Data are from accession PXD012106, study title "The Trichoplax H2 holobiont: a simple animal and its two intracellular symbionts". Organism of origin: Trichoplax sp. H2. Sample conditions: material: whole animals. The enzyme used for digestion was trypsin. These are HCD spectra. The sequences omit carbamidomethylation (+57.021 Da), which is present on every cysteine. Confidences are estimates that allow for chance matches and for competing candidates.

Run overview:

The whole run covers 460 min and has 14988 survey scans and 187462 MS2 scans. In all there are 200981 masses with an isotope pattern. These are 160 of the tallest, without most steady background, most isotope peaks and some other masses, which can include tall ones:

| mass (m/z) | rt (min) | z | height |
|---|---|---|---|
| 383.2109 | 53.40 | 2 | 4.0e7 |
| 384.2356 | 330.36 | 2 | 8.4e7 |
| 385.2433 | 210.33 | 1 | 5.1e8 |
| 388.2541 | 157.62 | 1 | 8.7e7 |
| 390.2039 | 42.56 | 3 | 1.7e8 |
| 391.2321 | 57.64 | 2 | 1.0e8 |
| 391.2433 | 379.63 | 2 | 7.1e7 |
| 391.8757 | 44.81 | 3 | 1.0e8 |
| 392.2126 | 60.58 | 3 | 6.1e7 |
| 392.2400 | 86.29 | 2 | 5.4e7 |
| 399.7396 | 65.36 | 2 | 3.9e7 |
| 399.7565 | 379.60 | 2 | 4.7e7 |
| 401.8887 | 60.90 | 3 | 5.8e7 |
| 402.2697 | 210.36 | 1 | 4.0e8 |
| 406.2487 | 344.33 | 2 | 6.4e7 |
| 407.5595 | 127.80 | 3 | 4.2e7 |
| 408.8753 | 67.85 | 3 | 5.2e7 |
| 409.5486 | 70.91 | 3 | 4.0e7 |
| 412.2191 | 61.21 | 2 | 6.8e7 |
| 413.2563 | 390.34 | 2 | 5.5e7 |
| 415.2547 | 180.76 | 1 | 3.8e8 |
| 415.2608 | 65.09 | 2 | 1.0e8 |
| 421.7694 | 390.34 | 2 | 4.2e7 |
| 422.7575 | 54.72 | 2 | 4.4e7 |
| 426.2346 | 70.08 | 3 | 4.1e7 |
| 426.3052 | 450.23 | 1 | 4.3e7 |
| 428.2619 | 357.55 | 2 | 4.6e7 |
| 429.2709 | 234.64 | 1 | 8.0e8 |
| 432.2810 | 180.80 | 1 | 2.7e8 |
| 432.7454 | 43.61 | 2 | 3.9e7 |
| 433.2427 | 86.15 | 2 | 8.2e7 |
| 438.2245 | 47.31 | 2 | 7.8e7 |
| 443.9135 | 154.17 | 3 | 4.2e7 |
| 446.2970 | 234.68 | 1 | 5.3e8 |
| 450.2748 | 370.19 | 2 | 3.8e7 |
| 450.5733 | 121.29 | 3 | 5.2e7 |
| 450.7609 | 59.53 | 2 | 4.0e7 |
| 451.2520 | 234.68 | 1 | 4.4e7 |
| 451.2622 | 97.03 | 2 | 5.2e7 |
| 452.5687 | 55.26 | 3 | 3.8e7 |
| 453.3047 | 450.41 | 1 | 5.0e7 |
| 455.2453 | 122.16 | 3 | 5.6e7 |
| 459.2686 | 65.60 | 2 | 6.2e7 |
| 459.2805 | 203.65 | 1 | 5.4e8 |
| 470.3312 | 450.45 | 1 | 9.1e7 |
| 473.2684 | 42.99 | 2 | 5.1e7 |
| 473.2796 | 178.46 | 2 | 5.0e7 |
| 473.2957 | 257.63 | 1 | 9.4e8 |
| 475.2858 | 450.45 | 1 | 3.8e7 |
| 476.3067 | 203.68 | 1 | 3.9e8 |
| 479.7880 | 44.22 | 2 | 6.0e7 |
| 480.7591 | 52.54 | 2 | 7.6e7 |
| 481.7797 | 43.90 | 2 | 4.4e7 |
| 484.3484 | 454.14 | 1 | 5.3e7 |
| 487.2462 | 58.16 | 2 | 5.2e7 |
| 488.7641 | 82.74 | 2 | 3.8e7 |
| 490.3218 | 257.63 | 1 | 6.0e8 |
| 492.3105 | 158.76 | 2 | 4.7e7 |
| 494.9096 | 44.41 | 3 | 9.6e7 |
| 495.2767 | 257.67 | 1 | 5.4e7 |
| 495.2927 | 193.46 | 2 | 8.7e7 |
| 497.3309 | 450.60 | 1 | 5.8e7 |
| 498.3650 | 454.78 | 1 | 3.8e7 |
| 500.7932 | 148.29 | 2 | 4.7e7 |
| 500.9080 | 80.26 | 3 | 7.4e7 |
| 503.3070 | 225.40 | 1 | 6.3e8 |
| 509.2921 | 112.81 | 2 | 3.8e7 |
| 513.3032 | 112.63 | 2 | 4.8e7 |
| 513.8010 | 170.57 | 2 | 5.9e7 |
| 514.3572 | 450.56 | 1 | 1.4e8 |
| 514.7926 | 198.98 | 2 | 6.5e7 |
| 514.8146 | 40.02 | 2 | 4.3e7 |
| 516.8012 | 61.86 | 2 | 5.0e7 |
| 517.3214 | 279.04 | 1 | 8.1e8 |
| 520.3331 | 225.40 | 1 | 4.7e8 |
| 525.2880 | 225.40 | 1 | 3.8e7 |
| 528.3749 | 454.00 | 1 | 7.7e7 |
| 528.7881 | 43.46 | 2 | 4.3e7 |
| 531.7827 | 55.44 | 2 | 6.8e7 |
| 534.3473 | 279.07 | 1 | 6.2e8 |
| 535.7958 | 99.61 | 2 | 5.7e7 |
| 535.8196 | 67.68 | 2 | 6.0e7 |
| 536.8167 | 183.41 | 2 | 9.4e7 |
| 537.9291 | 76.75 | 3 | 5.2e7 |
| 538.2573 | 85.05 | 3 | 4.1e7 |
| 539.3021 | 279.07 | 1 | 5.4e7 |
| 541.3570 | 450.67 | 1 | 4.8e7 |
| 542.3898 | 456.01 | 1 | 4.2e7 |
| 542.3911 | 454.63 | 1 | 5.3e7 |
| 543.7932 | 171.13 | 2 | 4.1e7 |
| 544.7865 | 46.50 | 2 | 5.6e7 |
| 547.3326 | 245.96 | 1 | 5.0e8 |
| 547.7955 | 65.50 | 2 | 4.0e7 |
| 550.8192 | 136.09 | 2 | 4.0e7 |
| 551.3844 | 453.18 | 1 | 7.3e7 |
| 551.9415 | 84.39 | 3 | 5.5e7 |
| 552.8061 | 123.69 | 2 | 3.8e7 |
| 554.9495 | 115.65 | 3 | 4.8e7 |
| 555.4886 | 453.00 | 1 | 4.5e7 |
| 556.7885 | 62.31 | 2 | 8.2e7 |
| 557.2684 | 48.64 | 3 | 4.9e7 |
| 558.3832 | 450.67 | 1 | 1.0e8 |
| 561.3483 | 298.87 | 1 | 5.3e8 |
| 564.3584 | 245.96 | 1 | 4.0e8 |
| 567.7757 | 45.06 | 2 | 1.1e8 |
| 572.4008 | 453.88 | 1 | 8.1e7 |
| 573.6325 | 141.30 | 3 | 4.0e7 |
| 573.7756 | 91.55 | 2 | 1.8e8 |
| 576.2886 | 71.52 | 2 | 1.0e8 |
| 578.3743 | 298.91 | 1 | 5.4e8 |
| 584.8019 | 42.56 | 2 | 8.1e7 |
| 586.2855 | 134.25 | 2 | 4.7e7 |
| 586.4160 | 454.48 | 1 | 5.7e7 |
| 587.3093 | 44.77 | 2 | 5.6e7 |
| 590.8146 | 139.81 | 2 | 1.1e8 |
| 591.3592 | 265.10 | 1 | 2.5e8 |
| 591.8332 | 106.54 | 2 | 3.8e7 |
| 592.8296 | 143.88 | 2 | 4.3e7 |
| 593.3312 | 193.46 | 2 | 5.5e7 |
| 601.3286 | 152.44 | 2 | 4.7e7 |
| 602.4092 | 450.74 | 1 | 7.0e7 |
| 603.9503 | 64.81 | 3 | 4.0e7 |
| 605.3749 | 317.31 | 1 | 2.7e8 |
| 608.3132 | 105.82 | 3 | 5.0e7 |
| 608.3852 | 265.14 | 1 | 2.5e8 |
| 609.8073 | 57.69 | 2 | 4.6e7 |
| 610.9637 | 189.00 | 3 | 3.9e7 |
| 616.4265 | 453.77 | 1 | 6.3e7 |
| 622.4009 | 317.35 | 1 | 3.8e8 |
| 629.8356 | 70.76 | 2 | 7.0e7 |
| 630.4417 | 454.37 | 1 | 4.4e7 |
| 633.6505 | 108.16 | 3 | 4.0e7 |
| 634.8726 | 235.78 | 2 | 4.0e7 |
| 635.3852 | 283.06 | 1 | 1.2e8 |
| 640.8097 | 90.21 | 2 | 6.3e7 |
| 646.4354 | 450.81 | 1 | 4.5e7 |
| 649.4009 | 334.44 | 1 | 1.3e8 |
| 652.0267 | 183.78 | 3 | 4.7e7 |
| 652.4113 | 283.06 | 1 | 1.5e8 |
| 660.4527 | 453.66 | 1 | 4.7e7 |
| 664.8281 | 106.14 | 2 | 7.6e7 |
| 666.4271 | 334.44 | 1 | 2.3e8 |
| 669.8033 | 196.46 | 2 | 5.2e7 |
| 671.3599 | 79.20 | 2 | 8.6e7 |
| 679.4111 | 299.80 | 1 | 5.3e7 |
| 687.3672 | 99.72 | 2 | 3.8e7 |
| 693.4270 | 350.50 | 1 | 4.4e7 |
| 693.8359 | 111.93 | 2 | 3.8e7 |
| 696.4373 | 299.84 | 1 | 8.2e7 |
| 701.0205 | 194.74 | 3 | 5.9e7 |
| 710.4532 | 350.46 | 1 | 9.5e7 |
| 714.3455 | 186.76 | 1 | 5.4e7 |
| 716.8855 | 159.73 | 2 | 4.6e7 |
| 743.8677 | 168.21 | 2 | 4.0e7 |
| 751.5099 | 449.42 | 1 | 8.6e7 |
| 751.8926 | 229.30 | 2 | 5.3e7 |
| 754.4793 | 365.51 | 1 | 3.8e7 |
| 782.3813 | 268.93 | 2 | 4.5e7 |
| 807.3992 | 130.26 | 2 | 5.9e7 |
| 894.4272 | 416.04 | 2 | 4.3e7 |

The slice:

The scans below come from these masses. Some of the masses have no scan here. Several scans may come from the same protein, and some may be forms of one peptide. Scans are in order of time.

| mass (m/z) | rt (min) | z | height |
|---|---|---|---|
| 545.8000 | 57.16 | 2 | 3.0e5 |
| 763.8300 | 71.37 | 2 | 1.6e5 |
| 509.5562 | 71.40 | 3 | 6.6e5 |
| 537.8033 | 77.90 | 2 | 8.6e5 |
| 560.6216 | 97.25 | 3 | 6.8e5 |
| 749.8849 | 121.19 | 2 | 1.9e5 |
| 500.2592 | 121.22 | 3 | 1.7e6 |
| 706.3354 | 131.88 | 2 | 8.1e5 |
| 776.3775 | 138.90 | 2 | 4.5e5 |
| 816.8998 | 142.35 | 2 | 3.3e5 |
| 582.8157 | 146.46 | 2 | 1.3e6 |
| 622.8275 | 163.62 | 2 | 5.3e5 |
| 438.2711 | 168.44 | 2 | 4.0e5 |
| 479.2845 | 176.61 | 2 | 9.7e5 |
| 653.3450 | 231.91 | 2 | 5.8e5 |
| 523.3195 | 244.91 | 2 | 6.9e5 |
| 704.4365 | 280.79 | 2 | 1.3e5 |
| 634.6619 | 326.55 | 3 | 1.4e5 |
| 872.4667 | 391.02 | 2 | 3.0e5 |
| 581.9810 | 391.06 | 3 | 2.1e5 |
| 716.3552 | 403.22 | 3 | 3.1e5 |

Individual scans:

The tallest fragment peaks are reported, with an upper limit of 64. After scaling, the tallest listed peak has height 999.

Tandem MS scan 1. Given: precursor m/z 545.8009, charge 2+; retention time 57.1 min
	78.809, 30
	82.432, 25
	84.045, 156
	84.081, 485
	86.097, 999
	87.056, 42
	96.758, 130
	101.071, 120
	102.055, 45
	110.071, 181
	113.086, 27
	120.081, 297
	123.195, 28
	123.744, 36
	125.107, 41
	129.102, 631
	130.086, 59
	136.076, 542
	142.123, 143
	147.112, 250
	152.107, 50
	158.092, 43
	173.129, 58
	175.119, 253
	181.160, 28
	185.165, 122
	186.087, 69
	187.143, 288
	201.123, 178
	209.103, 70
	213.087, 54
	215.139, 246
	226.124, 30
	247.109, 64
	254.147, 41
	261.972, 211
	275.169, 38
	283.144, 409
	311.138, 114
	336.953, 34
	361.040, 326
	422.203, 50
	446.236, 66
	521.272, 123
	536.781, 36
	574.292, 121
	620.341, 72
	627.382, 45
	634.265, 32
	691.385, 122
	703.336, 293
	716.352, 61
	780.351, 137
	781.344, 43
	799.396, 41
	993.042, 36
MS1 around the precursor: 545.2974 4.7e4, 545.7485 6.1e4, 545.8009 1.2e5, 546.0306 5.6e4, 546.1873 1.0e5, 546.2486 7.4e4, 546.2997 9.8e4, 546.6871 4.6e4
Likeliest peptide: LTGQAVVM[+15.9949]QK
Confidence: firm, 99%
Fragment assignments:
86.097: immonium L/I
129.102: y1-H2O
84.081: immonium K-NH3
187.143: a2
147.112: y1
215.139: b2
84.045: immonium Q-NH3
521.272: y4
691.385: y6
101.071: immonium Q
620.341: y5
130.086: y1-NH3
422.203: y3
627.382: y6-CH4SO
799.396: b8-NH3
254.147: b3-H2O
275.169: y2

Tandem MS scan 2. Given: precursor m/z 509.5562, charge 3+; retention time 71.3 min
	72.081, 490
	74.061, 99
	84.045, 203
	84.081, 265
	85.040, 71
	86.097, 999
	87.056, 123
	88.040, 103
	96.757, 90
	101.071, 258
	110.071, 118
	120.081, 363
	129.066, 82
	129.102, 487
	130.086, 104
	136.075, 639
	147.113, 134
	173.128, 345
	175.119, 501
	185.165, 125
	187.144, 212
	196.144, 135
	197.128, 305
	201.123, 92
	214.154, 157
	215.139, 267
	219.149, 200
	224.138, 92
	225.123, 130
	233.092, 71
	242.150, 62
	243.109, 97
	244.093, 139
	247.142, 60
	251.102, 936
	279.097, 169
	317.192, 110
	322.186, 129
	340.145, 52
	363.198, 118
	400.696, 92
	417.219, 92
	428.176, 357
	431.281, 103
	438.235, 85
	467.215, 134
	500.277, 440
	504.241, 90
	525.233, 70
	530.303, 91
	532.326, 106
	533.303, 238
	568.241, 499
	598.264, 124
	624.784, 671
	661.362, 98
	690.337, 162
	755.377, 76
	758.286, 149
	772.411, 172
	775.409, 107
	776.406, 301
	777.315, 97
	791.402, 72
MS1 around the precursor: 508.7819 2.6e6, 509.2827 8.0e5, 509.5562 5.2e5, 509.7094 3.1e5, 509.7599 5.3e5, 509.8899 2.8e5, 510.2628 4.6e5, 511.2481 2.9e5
Likeliest peptide: DYISDRPETCDR
Confidence: good, 90%
Fragment assignments:
86.097: immonium L/I
251.102: a2
624.784: y10²⁺
136.075: immonium Y
175.119: y1
568.241: y9²⁺
84.045: immonium E-H2O
279.097: b2
467.215: y7²⁺
88.040: a1
74.061: immonium T
777.315: y6

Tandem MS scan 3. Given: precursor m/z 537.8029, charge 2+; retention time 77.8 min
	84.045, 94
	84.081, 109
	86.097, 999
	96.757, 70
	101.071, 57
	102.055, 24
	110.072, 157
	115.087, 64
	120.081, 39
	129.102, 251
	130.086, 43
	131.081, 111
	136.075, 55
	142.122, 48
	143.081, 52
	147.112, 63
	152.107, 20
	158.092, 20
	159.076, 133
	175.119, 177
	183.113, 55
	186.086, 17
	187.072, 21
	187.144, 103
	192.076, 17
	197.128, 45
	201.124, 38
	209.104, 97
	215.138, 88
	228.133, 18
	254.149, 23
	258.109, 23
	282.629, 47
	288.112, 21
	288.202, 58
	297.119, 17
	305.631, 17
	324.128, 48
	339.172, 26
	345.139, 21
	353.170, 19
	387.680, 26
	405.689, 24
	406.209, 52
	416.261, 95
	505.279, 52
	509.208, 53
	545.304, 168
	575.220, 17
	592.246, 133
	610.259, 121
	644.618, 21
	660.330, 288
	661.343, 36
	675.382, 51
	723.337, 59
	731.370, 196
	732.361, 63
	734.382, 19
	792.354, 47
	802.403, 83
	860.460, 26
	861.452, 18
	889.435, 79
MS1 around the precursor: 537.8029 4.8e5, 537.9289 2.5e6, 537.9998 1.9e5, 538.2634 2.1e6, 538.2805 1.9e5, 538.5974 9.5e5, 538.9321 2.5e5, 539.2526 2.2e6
Relative to scan 1, the neutral mass is about 16.00 Da lighter. Recurring here: scan 1's b2 and y1. Shifted by that mass: that scan's y3 to 406.209, y4 to 505.279, y6 to 675.382.
Likeliest peptide: LTGQAVVMQK
Confidence: firm, 99%
Fragment assignments:
86.097: immonium L/I
129.102: y1-H2O
84.081: immonium K-NH3
187.144: a2
84.045: immonium Q-NH3
215.138: b2
147.112: y1
101.071: immonium Q
406.209: y3
505.279: y4
675.382: y6
197.128: b2-H2O
130.086: y1-NH3
860.460: y8
254.149: b3-H2O
Probable second peptide in the scan: AHDQGTLSAADEQLR (3+), giving y1 175.119, b2 209.104, y2 288.202, b3 324.128, y3 416.261, b5 509.208, y4 545.304, b6 610.259, y5 660.330, b7 723.337, y6 731.370, y7 802.403, y8 889.435

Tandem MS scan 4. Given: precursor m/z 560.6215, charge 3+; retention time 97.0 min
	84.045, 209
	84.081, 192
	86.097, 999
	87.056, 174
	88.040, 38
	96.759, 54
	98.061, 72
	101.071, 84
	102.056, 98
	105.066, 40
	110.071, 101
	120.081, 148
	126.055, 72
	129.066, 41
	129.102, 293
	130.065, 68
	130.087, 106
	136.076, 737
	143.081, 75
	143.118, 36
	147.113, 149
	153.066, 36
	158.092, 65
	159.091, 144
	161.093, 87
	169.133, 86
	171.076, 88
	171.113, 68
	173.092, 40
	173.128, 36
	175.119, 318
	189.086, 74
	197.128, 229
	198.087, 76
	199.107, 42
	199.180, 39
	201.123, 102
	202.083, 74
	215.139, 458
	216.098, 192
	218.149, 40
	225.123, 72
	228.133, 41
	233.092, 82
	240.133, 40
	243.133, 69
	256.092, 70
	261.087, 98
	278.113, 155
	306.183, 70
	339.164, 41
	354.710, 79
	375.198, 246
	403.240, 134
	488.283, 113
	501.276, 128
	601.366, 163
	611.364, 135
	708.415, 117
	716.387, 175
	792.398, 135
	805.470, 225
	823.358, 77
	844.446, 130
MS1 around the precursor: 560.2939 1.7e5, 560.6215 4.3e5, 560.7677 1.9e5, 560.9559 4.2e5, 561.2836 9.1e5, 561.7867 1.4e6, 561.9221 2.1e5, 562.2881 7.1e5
Likeliest peptide: ELSTSGWNPPPPNRK
Confidence: good, 90%
Fragment assignments:
86.097: immonium L/I
215.139: a2
129.102: y1-H2O
805.470: y7
84.045: immonium E-H2O
84.081: immonium K-NH3
87.056: immonium N
147.113: y1
159.091: immonium W
611.364: y5
403.240: y7²⁺
708.415: y6
130.087: y1-NH3
102.056: a1
354.710: y6²⁺
225.123: b2-H2O
306.183: y5²⁺
243.133: b2

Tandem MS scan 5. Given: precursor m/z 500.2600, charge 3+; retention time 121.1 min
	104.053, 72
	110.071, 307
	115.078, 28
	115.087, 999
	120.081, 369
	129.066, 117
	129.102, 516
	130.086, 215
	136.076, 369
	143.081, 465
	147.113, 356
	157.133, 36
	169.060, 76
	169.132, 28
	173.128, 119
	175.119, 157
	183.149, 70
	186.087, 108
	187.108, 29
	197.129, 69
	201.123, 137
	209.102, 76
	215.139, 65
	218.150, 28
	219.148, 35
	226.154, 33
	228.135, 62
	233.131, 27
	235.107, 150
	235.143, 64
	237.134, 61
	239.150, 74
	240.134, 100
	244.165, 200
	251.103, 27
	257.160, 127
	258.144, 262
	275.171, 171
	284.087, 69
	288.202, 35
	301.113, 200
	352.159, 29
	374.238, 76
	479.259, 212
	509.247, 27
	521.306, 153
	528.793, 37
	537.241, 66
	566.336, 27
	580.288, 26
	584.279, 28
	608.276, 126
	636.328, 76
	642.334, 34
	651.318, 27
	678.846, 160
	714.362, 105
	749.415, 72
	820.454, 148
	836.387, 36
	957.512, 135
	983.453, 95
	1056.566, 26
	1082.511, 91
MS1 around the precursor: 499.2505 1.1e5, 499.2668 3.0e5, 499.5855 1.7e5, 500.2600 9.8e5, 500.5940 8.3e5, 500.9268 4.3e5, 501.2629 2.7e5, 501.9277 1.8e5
Likeliest peptide: AAGQDVHAIDFVQK
Confidence: firm, 99%
Fragment assignments:
115.087: a2
129.102: y1-H2O
143.081: b2
120.081: immonium F
147.113: y1
110.071: immonium H
258.144: y2-NH3
130.086: y1-NH3
479.259: y8²⁺
301.113: internal GQD
275.171: y2
678.846: y12²⁺
521.306: y4
820.454: y7
957.512: y8
257.160: y2-H2O
129.066: internal AG
186.087: internal GQ
714.362: y13²⁺
374.238: y3
209.102: internal HA
636.328: y5
749.415: y6
228.135: internal VQ
237.134: internal VH
528.793: y9²⁺
352.159: internal DVH

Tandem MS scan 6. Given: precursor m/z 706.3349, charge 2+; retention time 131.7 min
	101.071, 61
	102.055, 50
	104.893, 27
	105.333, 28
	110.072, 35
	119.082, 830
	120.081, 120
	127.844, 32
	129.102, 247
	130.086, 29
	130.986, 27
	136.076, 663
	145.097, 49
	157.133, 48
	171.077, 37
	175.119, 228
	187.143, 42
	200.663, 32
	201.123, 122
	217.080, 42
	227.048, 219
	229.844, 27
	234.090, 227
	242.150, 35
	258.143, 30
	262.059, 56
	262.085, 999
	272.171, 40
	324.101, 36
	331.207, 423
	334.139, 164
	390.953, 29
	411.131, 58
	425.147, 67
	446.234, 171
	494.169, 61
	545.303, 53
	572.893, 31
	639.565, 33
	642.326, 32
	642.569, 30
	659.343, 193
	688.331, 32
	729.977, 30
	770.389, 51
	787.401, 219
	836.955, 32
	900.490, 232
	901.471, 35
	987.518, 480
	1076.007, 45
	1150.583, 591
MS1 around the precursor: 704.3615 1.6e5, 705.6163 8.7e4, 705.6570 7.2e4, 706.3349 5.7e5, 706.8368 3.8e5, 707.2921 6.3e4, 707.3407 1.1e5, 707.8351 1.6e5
Likeliest peptide: TCYSLQNVDGVR
Confidence: firm, 99%
Fragment assignments:
262.085: b2
136.076: immonium Y
1150.583: y10
987.518: y9
331.207: y3
900.490: y8
175.119: y1
234.090: a2
787.401: y7
659.343: y6
446.234: y4
201.123: internal SL
425.147: b3
101.071: immonium Q
494.169: b4-H2O
411.131: internal CYS
545.303: y5
324.101: internal CY
242.150: internal LQ

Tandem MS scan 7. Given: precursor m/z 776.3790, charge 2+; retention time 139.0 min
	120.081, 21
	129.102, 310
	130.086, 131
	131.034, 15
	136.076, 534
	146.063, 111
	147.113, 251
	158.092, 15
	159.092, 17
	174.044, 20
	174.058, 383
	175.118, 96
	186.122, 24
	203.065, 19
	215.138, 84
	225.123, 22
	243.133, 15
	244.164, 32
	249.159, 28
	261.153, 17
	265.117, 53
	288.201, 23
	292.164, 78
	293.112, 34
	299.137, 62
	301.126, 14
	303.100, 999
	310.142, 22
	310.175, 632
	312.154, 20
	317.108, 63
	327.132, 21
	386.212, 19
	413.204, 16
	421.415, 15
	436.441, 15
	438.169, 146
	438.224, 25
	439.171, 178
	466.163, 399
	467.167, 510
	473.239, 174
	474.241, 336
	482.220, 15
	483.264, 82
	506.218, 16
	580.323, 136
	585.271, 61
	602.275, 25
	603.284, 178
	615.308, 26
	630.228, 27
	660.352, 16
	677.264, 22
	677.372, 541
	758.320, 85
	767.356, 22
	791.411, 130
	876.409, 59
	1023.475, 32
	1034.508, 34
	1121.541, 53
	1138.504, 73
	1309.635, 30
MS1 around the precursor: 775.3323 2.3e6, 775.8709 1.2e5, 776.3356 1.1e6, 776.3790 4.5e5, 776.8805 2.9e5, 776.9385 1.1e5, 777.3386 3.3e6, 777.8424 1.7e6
Against scan 4, this peptide measures about 128.10 Da lighter. Recurring here: that scan's b2. Shifted by that mass: scan 4's y5 to 483.264 (y4 here), y6 to 580.323 (y5 here), y7 to 677.372 (y6 here).
Likeliest peptide: ELSTSGWNPPPPNR
Confidence: firm, 99%
Fragment assignments:
677.372: y6
603.284: y11-NH3²⁺
580.323: y5
791.411: y7
175.118: y1
215.138: a2
483.264: y4
1121.541: y10
1034.508: y9
1309.635: y12
225.123: b2-H2O
312.154: b3-H2O
386.212: y3
159.092: immonium W
413.204: b4-H2O
660.352: y6-NH3
158.092: y1-NH3
243.133: b2

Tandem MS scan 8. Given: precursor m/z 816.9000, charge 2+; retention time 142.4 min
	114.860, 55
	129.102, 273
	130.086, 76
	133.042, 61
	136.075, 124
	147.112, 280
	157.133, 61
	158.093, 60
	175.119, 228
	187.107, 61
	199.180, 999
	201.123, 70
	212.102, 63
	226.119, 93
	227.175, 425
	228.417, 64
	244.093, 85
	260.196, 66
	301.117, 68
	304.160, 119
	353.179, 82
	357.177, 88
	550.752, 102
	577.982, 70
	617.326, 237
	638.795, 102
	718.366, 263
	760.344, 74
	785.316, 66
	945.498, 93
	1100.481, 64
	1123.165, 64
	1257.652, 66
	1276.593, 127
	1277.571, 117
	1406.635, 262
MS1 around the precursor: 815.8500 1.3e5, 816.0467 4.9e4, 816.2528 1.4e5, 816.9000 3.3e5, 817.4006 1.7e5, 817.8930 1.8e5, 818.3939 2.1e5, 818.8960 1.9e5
Likeliest peptide: LIEDGCNLTDQNIK
Confidence: firm, 99%
Fragment assignments:
199.180: a2
227.175: b2
147.112: y1
129.102: y1-H2O
718.366: y6
1406.635: y12
617.326: y5
1277.571: y11
945.498: y8
244.093: internal DQ
130.086: y1-NH3
760.344: y13²⁺
260.196: y2
785.316: b7-NH3
133.042: immonium C(cam)

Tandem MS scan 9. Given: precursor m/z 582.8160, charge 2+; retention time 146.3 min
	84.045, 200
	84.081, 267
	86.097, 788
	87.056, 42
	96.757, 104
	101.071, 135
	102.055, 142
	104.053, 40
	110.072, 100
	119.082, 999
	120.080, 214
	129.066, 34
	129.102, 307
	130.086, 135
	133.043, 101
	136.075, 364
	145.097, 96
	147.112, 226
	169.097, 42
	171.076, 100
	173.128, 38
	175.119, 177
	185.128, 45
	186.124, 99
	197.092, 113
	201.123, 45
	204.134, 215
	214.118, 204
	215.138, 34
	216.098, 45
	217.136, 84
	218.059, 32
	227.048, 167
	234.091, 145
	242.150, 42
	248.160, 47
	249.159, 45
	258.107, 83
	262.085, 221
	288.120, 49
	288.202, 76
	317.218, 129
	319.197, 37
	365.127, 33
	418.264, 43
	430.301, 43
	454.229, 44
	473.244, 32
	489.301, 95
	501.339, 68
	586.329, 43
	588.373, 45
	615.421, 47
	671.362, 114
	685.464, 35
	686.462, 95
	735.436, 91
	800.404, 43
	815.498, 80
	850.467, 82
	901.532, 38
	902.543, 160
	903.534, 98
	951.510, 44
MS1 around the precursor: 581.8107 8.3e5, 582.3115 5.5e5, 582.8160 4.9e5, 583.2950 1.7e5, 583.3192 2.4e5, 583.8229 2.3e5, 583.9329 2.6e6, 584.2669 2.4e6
Likeliest peptide: VNTDFVAVATK
Confidence: firm, 99%
Fragment assignments:
129.102: y1-H2O
84.081: immonium K-NH3
147.112: y1
120.080: immonium F
214.118: b2
130.086: y1-NH3
197.092: b2-NH3
186.124: a2
489.301: y5
735.436: y7
850.467: y8
248.160: y2
588.373: y6
951.510: y9
418.264: y4
87.056: immonium N
319.197: y3
Probable second peptide in the scan: TCSEAIALIGK (2+), giving y2 204.134, b2 262.085, y3 317.218, y4 430.301, y5 501.339, y9 901.532

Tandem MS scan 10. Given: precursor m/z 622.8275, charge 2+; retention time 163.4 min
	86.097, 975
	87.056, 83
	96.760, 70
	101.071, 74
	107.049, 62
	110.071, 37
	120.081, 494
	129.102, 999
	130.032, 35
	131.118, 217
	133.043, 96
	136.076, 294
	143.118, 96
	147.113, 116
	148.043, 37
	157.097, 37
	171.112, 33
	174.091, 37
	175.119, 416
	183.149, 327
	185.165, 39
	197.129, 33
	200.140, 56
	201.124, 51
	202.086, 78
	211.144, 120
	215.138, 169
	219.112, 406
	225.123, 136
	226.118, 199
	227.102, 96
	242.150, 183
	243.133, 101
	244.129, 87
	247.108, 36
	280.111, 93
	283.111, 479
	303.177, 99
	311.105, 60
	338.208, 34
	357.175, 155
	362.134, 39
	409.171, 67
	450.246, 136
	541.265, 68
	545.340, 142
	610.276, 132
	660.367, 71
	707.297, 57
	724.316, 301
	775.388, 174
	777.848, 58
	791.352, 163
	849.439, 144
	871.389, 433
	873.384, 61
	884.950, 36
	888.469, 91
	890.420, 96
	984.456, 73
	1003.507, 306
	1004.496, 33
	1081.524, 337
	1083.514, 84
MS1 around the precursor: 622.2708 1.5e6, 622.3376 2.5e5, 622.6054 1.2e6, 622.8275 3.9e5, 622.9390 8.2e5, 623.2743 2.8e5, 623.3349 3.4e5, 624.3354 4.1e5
Likeliest peptide: LQDIDDGSLIR
Confidence: firm, 99%
Fragment assignments:
86.097: immonium L/I
175.119: y1
1003.507: y9
242.150: b2
775.388: y7
357.175: b3
545.340: y5
225.123: b2-NH3
888.469: y8
101.071: immonium Q
660.367: y6
Probable second peptide in the scan: M[+15.9949]YDDDKPIFNCFQR (3+), giving y2 303.177, b2 311.105, y3 450.246, y4 610.276, y5 724.316, y6 871.389, y8 1081.524

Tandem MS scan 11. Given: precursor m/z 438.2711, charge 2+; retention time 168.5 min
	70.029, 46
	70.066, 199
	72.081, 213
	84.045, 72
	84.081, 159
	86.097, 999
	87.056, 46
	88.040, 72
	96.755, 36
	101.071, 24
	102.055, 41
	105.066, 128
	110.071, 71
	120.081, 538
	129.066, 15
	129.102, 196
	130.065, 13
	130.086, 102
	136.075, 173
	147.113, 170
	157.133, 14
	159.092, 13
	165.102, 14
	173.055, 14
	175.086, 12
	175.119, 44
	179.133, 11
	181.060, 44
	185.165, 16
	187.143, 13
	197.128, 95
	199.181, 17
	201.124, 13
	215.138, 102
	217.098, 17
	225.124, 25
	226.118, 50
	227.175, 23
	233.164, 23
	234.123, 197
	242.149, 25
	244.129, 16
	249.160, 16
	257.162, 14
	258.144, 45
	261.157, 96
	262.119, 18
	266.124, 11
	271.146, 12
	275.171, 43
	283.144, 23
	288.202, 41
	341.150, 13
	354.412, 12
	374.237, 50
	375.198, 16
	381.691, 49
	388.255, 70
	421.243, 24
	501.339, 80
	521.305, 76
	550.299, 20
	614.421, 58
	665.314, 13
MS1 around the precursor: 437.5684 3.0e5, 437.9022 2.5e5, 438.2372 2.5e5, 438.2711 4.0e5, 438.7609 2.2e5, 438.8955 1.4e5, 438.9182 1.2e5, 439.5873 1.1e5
Likeliest peptide: NFLILQK
Confidence: fair, 75%
Fragment assignments:
86.097: immonium L/I
120.081: immonium F
234.123: a2
129.102: y1-H2O
147.113: y1
84.081: immonium K-NH3
130.086: y1-NH3
501.339: y4
84.045: immonium Q-NH3
388.255: y3
614.421: y5
87.056: a1
258.144: y2-NH3
275.171: y2
242.149: internal LQ
101.071: immonium Q
227.175: internal LI
262.119: b2
199.181: internal LI-CO
375.198: b3
257.162: y2-H2O

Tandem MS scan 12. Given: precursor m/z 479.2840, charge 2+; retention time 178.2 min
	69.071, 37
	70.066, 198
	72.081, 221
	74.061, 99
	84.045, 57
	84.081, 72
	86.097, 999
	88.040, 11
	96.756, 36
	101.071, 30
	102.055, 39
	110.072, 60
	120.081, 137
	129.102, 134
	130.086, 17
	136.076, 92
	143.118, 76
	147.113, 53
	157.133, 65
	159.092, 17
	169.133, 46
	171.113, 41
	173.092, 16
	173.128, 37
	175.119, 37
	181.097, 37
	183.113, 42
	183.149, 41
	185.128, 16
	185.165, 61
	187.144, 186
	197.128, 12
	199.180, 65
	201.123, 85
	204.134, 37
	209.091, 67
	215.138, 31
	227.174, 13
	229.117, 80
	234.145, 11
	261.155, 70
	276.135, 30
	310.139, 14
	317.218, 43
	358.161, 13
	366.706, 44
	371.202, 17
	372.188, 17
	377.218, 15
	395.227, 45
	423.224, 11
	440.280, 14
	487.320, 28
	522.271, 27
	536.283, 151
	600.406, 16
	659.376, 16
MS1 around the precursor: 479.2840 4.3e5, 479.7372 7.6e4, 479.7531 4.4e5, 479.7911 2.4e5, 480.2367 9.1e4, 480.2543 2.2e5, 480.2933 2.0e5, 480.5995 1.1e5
Likeliest peptide: LDELAVIGK
Confidence: firm, 99%
Fragment assignments:
86.097: immonium L/I
72.081: immonium V
129.102: y1-H2O
201.123: a2
229.117: b2
143.118: internal AV-CO
84.081: immonium K-NH3
157.133: internal LA-CO
84.045: immonium E-H2O
147.113: y1
317.218: y3
171.113: internal AV
102.055: immonium E
204.134: y2
487.320: y5
130.086: y1-NH3
185.128: internal LA
600.406: y6
358.161: b3
88.040: immonium D

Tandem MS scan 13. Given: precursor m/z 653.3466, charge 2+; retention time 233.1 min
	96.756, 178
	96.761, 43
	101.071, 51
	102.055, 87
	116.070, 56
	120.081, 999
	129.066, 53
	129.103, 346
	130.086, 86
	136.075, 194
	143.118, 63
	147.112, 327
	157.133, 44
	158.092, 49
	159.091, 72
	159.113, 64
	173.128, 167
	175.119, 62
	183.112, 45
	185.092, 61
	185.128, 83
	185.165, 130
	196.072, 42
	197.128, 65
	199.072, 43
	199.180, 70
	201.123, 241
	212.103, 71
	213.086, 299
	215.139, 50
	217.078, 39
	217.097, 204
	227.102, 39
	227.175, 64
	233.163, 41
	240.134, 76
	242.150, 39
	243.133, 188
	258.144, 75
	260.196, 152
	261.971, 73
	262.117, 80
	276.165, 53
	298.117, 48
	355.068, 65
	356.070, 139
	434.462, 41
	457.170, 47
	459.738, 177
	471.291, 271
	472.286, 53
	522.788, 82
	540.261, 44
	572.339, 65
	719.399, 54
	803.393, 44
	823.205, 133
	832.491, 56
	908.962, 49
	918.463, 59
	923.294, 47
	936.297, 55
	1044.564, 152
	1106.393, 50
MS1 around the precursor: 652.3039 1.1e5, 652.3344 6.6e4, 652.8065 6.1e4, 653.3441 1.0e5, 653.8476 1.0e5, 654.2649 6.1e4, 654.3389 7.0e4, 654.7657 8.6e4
Likeliest peptide: FNPDLFTPNIK
Confidence: firm, 99%
Fragment assignments:
120.081: immonium F
129.103: y1-H2O
147.112: y1
471.291: y4
1044.564: y9
260.196: y2
130.086: y1-NH3
522.788: y9²⁺
262.117: b2
572.339: y5
832.491: y7
719.399: y6
457.170: b4-NH3

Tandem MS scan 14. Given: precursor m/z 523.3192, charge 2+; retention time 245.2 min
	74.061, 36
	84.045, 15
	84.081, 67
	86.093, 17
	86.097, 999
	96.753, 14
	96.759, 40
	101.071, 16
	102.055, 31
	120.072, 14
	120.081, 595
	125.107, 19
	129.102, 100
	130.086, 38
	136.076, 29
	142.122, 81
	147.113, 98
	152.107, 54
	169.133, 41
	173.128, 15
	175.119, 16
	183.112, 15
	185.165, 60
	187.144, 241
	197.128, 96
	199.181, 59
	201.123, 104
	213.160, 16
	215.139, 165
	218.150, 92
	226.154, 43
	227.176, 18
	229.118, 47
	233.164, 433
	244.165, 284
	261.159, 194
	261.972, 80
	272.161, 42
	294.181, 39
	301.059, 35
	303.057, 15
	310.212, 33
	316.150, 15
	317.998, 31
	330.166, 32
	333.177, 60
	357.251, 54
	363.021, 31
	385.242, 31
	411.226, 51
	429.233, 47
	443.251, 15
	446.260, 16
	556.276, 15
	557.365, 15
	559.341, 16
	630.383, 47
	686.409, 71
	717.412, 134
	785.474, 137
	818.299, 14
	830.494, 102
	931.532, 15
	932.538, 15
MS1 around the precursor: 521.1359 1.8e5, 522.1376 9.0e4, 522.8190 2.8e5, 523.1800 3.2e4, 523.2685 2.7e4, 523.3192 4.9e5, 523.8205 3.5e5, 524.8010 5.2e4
Likeliest peptide: FLVESIIPK
Confidence: good, 95%
Fragment assignments:
86.097: immonium L/I
120.081: immonium F
233.164: a2
244.165: y2
261.159: b2
785.474: y7
201.123: internal SI
129.102: y1-H2O
147.113: y1
686.409: y6
84.081: immonium K-NH3
185.165: internal LV-CO
199.181: internal II-CO
357.251: y3
229.118: internal VE
429.233: internal LVES
226.154: y2-H2O
130.086: y1-NH3
330.166: internal ESI
102.055: immonium E
227.176: internal II
213.160: internal LV
557.365: y5
173.128: internal SI-CO
183.112: internal SI-H2O
316.150: internal VES
84.045: immonium E-H2O
443.251: internal ESII
Probable second peptide in the scan: LTLSALIDAK (2+), giving b2 215.139, y2 218.150, y3 333.177, y4 446.260, y5 559.341, y6 630.383, y7 717.412, y8 830.494

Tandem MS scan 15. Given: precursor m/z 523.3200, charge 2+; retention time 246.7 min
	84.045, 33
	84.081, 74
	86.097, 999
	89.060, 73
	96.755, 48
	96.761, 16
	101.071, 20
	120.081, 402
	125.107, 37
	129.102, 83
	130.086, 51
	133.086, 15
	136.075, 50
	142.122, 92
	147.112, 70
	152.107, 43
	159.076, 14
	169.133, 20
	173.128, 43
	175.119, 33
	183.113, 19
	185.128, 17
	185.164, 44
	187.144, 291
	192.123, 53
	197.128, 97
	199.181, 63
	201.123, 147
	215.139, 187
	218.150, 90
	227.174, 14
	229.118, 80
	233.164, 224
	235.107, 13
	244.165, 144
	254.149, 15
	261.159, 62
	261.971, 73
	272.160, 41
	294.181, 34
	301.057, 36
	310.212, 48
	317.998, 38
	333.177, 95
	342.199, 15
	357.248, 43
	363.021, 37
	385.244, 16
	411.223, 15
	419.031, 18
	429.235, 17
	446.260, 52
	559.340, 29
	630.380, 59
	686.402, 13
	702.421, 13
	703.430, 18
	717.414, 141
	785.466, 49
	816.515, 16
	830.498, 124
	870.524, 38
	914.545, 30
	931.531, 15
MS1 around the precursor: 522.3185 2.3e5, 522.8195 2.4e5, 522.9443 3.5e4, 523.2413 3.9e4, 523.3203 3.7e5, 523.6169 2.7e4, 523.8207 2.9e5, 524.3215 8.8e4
Likeliest peptide: LTLSALIDAK as its M+1 isotope
Confidence: good, 90%
Runners-up: FLVESIIPK, speculative, 5%
The evidence is split between these peptides.
Fragment assignments under the best match:
86.097: immonium L/I
187.144: a2
215.139: b2
201.123: y2-NH3
717.414: y7
830.498: y8
197.128: b2-H2O
333.177: y3
218.150: y2
129.102: y1-H2O
229.118: internal ID
84.081: immonium K-NH3
147.112: y1
199.181: internal LI-CO
630.380: y6
446.260: y4
130.086: y1-NH3
310.212: b3-H2O
272.160: internal LSA
559.340: y5
185.128: internal AL
429.235: y4-NH3
385.244: internal LSAL
254.149: internal LSA-H2O
342.199: internal LID
159.076: internal SA
227.174: internal LI

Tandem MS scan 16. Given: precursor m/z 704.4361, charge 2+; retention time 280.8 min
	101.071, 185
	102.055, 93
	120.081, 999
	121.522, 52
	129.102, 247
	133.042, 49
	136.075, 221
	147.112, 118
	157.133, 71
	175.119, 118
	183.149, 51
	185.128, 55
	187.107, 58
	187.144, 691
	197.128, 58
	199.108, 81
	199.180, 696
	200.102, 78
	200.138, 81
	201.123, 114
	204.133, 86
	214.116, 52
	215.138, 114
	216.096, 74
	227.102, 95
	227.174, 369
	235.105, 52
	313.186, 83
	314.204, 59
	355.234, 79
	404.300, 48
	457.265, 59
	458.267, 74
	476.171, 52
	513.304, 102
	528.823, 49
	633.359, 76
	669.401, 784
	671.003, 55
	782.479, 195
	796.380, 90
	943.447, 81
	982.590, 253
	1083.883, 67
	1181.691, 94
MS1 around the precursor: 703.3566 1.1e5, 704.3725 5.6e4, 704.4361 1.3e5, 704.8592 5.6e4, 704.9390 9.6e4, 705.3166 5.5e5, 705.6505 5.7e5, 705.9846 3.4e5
Likeliest peptide: IIAQSLIPGILNR
Confidence: good, 85%
Fragment assignments:
669.401: y6
199.180: a2
227.174: b2
982.590: y9
782.479: y7
101.071: immonium Q
175.119: y1
513.304: b5
1181.691: y11
313.186: internal IAQ
314.204: internal SLI

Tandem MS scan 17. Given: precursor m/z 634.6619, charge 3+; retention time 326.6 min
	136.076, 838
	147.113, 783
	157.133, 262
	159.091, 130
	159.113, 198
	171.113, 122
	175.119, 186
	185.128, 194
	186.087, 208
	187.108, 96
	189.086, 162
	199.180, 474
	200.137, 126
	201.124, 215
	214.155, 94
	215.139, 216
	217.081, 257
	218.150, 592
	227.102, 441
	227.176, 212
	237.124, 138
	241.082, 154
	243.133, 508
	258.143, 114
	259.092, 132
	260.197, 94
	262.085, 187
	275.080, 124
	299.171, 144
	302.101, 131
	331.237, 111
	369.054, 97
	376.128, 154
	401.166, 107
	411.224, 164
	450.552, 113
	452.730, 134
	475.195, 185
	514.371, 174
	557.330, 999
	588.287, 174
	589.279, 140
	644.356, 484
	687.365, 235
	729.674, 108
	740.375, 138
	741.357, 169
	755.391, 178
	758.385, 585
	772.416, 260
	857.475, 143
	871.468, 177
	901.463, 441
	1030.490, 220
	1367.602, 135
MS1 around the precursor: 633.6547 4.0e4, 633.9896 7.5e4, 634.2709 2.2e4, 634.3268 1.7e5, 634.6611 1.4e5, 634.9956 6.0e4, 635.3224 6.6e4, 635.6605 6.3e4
Likeliest peptide: no peptide assigned

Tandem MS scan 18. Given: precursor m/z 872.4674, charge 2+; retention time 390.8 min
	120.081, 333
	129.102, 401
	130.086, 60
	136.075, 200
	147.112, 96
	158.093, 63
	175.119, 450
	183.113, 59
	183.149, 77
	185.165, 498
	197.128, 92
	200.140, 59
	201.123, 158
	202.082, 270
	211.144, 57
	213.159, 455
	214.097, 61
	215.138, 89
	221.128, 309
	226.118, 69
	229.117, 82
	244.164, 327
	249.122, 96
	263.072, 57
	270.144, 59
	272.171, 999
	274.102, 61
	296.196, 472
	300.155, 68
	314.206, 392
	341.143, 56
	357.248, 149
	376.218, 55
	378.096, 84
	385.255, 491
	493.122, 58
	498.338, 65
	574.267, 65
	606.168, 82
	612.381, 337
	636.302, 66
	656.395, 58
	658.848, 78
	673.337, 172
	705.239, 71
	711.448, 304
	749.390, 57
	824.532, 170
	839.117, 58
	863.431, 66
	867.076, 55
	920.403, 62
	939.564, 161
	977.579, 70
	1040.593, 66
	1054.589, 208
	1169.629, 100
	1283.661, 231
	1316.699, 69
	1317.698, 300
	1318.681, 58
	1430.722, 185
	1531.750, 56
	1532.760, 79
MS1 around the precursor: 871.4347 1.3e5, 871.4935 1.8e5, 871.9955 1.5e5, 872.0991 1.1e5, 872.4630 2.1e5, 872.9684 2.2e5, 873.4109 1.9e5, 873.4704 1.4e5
Likeliest peptide: VLTFNDDDIVNIIPR
Confidence: firm, 99%
Fragment assignments:
272.171: y2
185.165: a2
385.255: y3
296.196: b3-H2O
213.159: b2
175.119: y1
314.206: b3
612.381: y5
120.081: immonium F
221.128: internal TF-CO
711.448: y6
1283.661: y11
1054.589: y9
1430.722: y12
824.532: y7
939.564: y8
201.123: internal DI-CO
249.122: internal TF
197.128: internal LT-H2O
215.138: internal LT
229.117: internal DI
183.149: internal IP-CO
498.338: y4
158.093: y1-NH3
920.403: b8
211.144: internal IP

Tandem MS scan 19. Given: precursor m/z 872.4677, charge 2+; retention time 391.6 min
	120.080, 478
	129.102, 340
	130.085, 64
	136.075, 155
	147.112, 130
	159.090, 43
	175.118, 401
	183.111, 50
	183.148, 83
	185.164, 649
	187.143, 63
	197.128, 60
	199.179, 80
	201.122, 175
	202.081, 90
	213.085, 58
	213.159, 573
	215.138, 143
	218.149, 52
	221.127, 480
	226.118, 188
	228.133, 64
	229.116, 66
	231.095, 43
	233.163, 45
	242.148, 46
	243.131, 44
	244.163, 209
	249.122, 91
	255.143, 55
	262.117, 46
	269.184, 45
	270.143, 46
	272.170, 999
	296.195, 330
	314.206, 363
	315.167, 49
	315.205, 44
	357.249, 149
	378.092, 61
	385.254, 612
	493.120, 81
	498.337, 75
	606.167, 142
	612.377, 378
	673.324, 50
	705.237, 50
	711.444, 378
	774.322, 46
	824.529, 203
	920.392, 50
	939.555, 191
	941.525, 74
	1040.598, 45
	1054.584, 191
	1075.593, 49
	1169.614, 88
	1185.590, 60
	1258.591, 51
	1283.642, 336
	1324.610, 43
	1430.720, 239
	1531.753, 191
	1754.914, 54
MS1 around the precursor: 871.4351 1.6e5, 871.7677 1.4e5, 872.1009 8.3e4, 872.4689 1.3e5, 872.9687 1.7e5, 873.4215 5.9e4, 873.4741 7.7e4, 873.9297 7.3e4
Same precursor as scan 18. Recurring here: scan 18's y4, y5, y6, y7, y8, y9, y11 and y12.
Likeliest peptide: VLTFNDDDIVNIIPR
Confidence: firm, 99%
Fragment assignments:
272.170: y2
185.164: a2
385.254: y3
213.159: b2
221.127: internal TF-CO
120.080: immonium F
175.118: y1
612.377: y5
711.444: y6
314.206: b3
1283.642: y11
296.195: b3-H2O
1430.720: y12
824.529: y7
1531.753: y13
1054.584: y9
939.555: y8
201.122: internal DI-CO
215.138: internal LT
249.122: internal TF
1169.614: y10
498.337: y4
229.116: internal DI
228.133: internal NI
187.143: internal LT-CO
197.128: internal LT-H2O
255.143: y2-NH3
673.324: b6-NH3
920.392: b8
262.117: internal FN

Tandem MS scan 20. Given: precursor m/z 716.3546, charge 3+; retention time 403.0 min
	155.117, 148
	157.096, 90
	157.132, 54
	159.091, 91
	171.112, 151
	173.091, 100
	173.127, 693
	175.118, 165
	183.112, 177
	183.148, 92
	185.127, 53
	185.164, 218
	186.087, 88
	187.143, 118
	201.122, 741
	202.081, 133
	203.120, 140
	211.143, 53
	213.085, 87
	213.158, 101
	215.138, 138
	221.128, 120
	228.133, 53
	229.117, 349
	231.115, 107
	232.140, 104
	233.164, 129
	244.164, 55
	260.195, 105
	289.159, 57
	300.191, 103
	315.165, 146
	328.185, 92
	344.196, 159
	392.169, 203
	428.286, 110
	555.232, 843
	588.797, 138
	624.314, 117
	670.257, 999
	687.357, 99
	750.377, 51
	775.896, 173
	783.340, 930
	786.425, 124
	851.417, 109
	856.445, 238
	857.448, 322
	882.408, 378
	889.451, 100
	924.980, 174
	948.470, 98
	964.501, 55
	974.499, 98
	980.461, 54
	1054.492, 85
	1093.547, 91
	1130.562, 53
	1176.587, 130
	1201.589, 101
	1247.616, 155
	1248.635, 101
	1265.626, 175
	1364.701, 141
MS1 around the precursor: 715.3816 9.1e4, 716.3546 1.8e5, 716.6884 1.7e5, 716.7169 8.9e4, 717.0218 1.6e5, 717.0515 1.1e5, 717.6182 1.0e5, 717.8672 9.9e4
Likeliest peptide: LDVDGLHTLETAVIDYCGR
Confidence: firm, 99%
Fragment assignments:
670.257: y5
783.340: y6
555.232: y4
201.122: a2
882.408: y7
229.117: b2
185.164: internal VI-CO
392.169: y3
1265.626: b12
175.118: y1
1247.616: b12-H2O
171.112: internal GL
1364.701: b13
588.797: b11-H2O²⁺
215.138: internal TL
1176.587: b11-H2O
187.143: internal TL-CO
624.314: b12-H2O²⁺
851.417: b8
232.140: y2
300.191: a3
213.158: internal VI
173.091: internal TA
328.185: b3
1093.547: b10
1054.492: y9
964.501: b9
750.377: b7

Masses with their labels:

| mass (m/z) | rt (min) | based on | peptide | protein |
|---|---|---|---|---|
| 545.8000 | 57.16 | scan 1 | LTGQAVVM[+15.9949]QK | Clu domain-containing protein (B3S4I9) |
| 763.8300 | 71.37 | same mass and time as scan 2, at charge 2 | DYISDRPETCDR | Clu domain-containing protein (B3S4I9) |
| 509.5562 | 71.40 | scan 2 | DYISDRPETCDR | Clu domain-containing protein (B3S4I9) |
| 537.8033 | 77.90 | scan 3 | LTGQAVVMQK | Clu domain-containing protein (B3S4I9) |
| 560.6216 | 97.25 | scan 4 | ELSTSGWNPPPPNRK | Clu domain-containing protein (B3S4I9) |
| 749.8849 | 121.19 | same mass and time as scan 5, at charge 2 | AAGQDVHAIDFVQK | Clu domain-containing protein (B3S4I9) |
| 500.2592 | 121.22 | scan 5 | AAGQDVHAIDFVQK | Clu domain-containing protein (B3S4I9) |
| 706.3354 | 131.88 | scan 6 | TCYSLQNVDGVR | Clu domain-containing protein (B3S4I9) |
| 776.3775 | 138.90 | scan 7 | ELSTSGWNPPPPNR | Clu domain-containing protein (B3S4I9) |
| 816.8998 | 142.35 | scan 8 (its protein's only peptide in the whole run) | LIEDGCNLTDQNIK | UBA domain-containing protein (B3RRC2) (rests on one peptide) |
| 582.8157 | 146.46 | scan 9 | VNTDFVAVATK | Clu domain-containing protein (B3S4I9) |
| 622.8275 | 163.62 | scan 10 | LQDIDDGSLIR | Clu domain-containing protein (B3S4I9) |
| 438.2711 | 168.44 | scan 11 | NFLILQK (uncertain) | Clu domain-containing protein (B3S4I9), if the peptide is right |
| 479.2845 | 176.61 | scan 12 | LDELAVIGK | Clu domain-containing protein (B3S4I9) |
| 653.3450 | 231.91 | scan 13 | FNPDLFTPNIK | Clu domain-containing protein (B3S4I9) |
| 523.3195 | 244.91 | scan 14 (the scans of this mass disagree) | FLVESIIPK | Clu domain-containing protein (B3S4I9) |
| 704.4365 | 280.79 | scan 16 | IIAQSLIPGILNR | Clu domain-containing protein (B3S4I9) |
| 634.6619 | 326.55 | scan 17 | unknown | - |
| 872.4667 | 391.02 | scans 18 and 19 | VLTFNDDDIVNIIPR | Clu domain-containing protein (B3S4I9) |
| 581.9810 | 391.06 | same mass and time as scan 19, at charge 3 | VLTFNDDDIVNIIPR | Clu domain-containing protein (B3S4I9) |
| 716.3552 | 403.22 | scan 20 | LDVDGLHTLETAVIDYCGR | Clu domain-containing protein (B3S4I9) |

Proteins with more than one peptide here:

- Scans 1, 2, 3, 4, 5, 6, 7, 9, 10, 12, 13, 14, 16, 18, 19 and 20: 14 peptides of Clu domain-containing protein (TRIADDRAFT_28748, B3S4I9, Trichoplax adhaerens). These scans cover residues 12-55, 153-167, 321-331, 384-416, 418-430, 640-650, 672-680, 866-880 and 1106-1115 of its 1137 residues. Scan 11 may belong here too.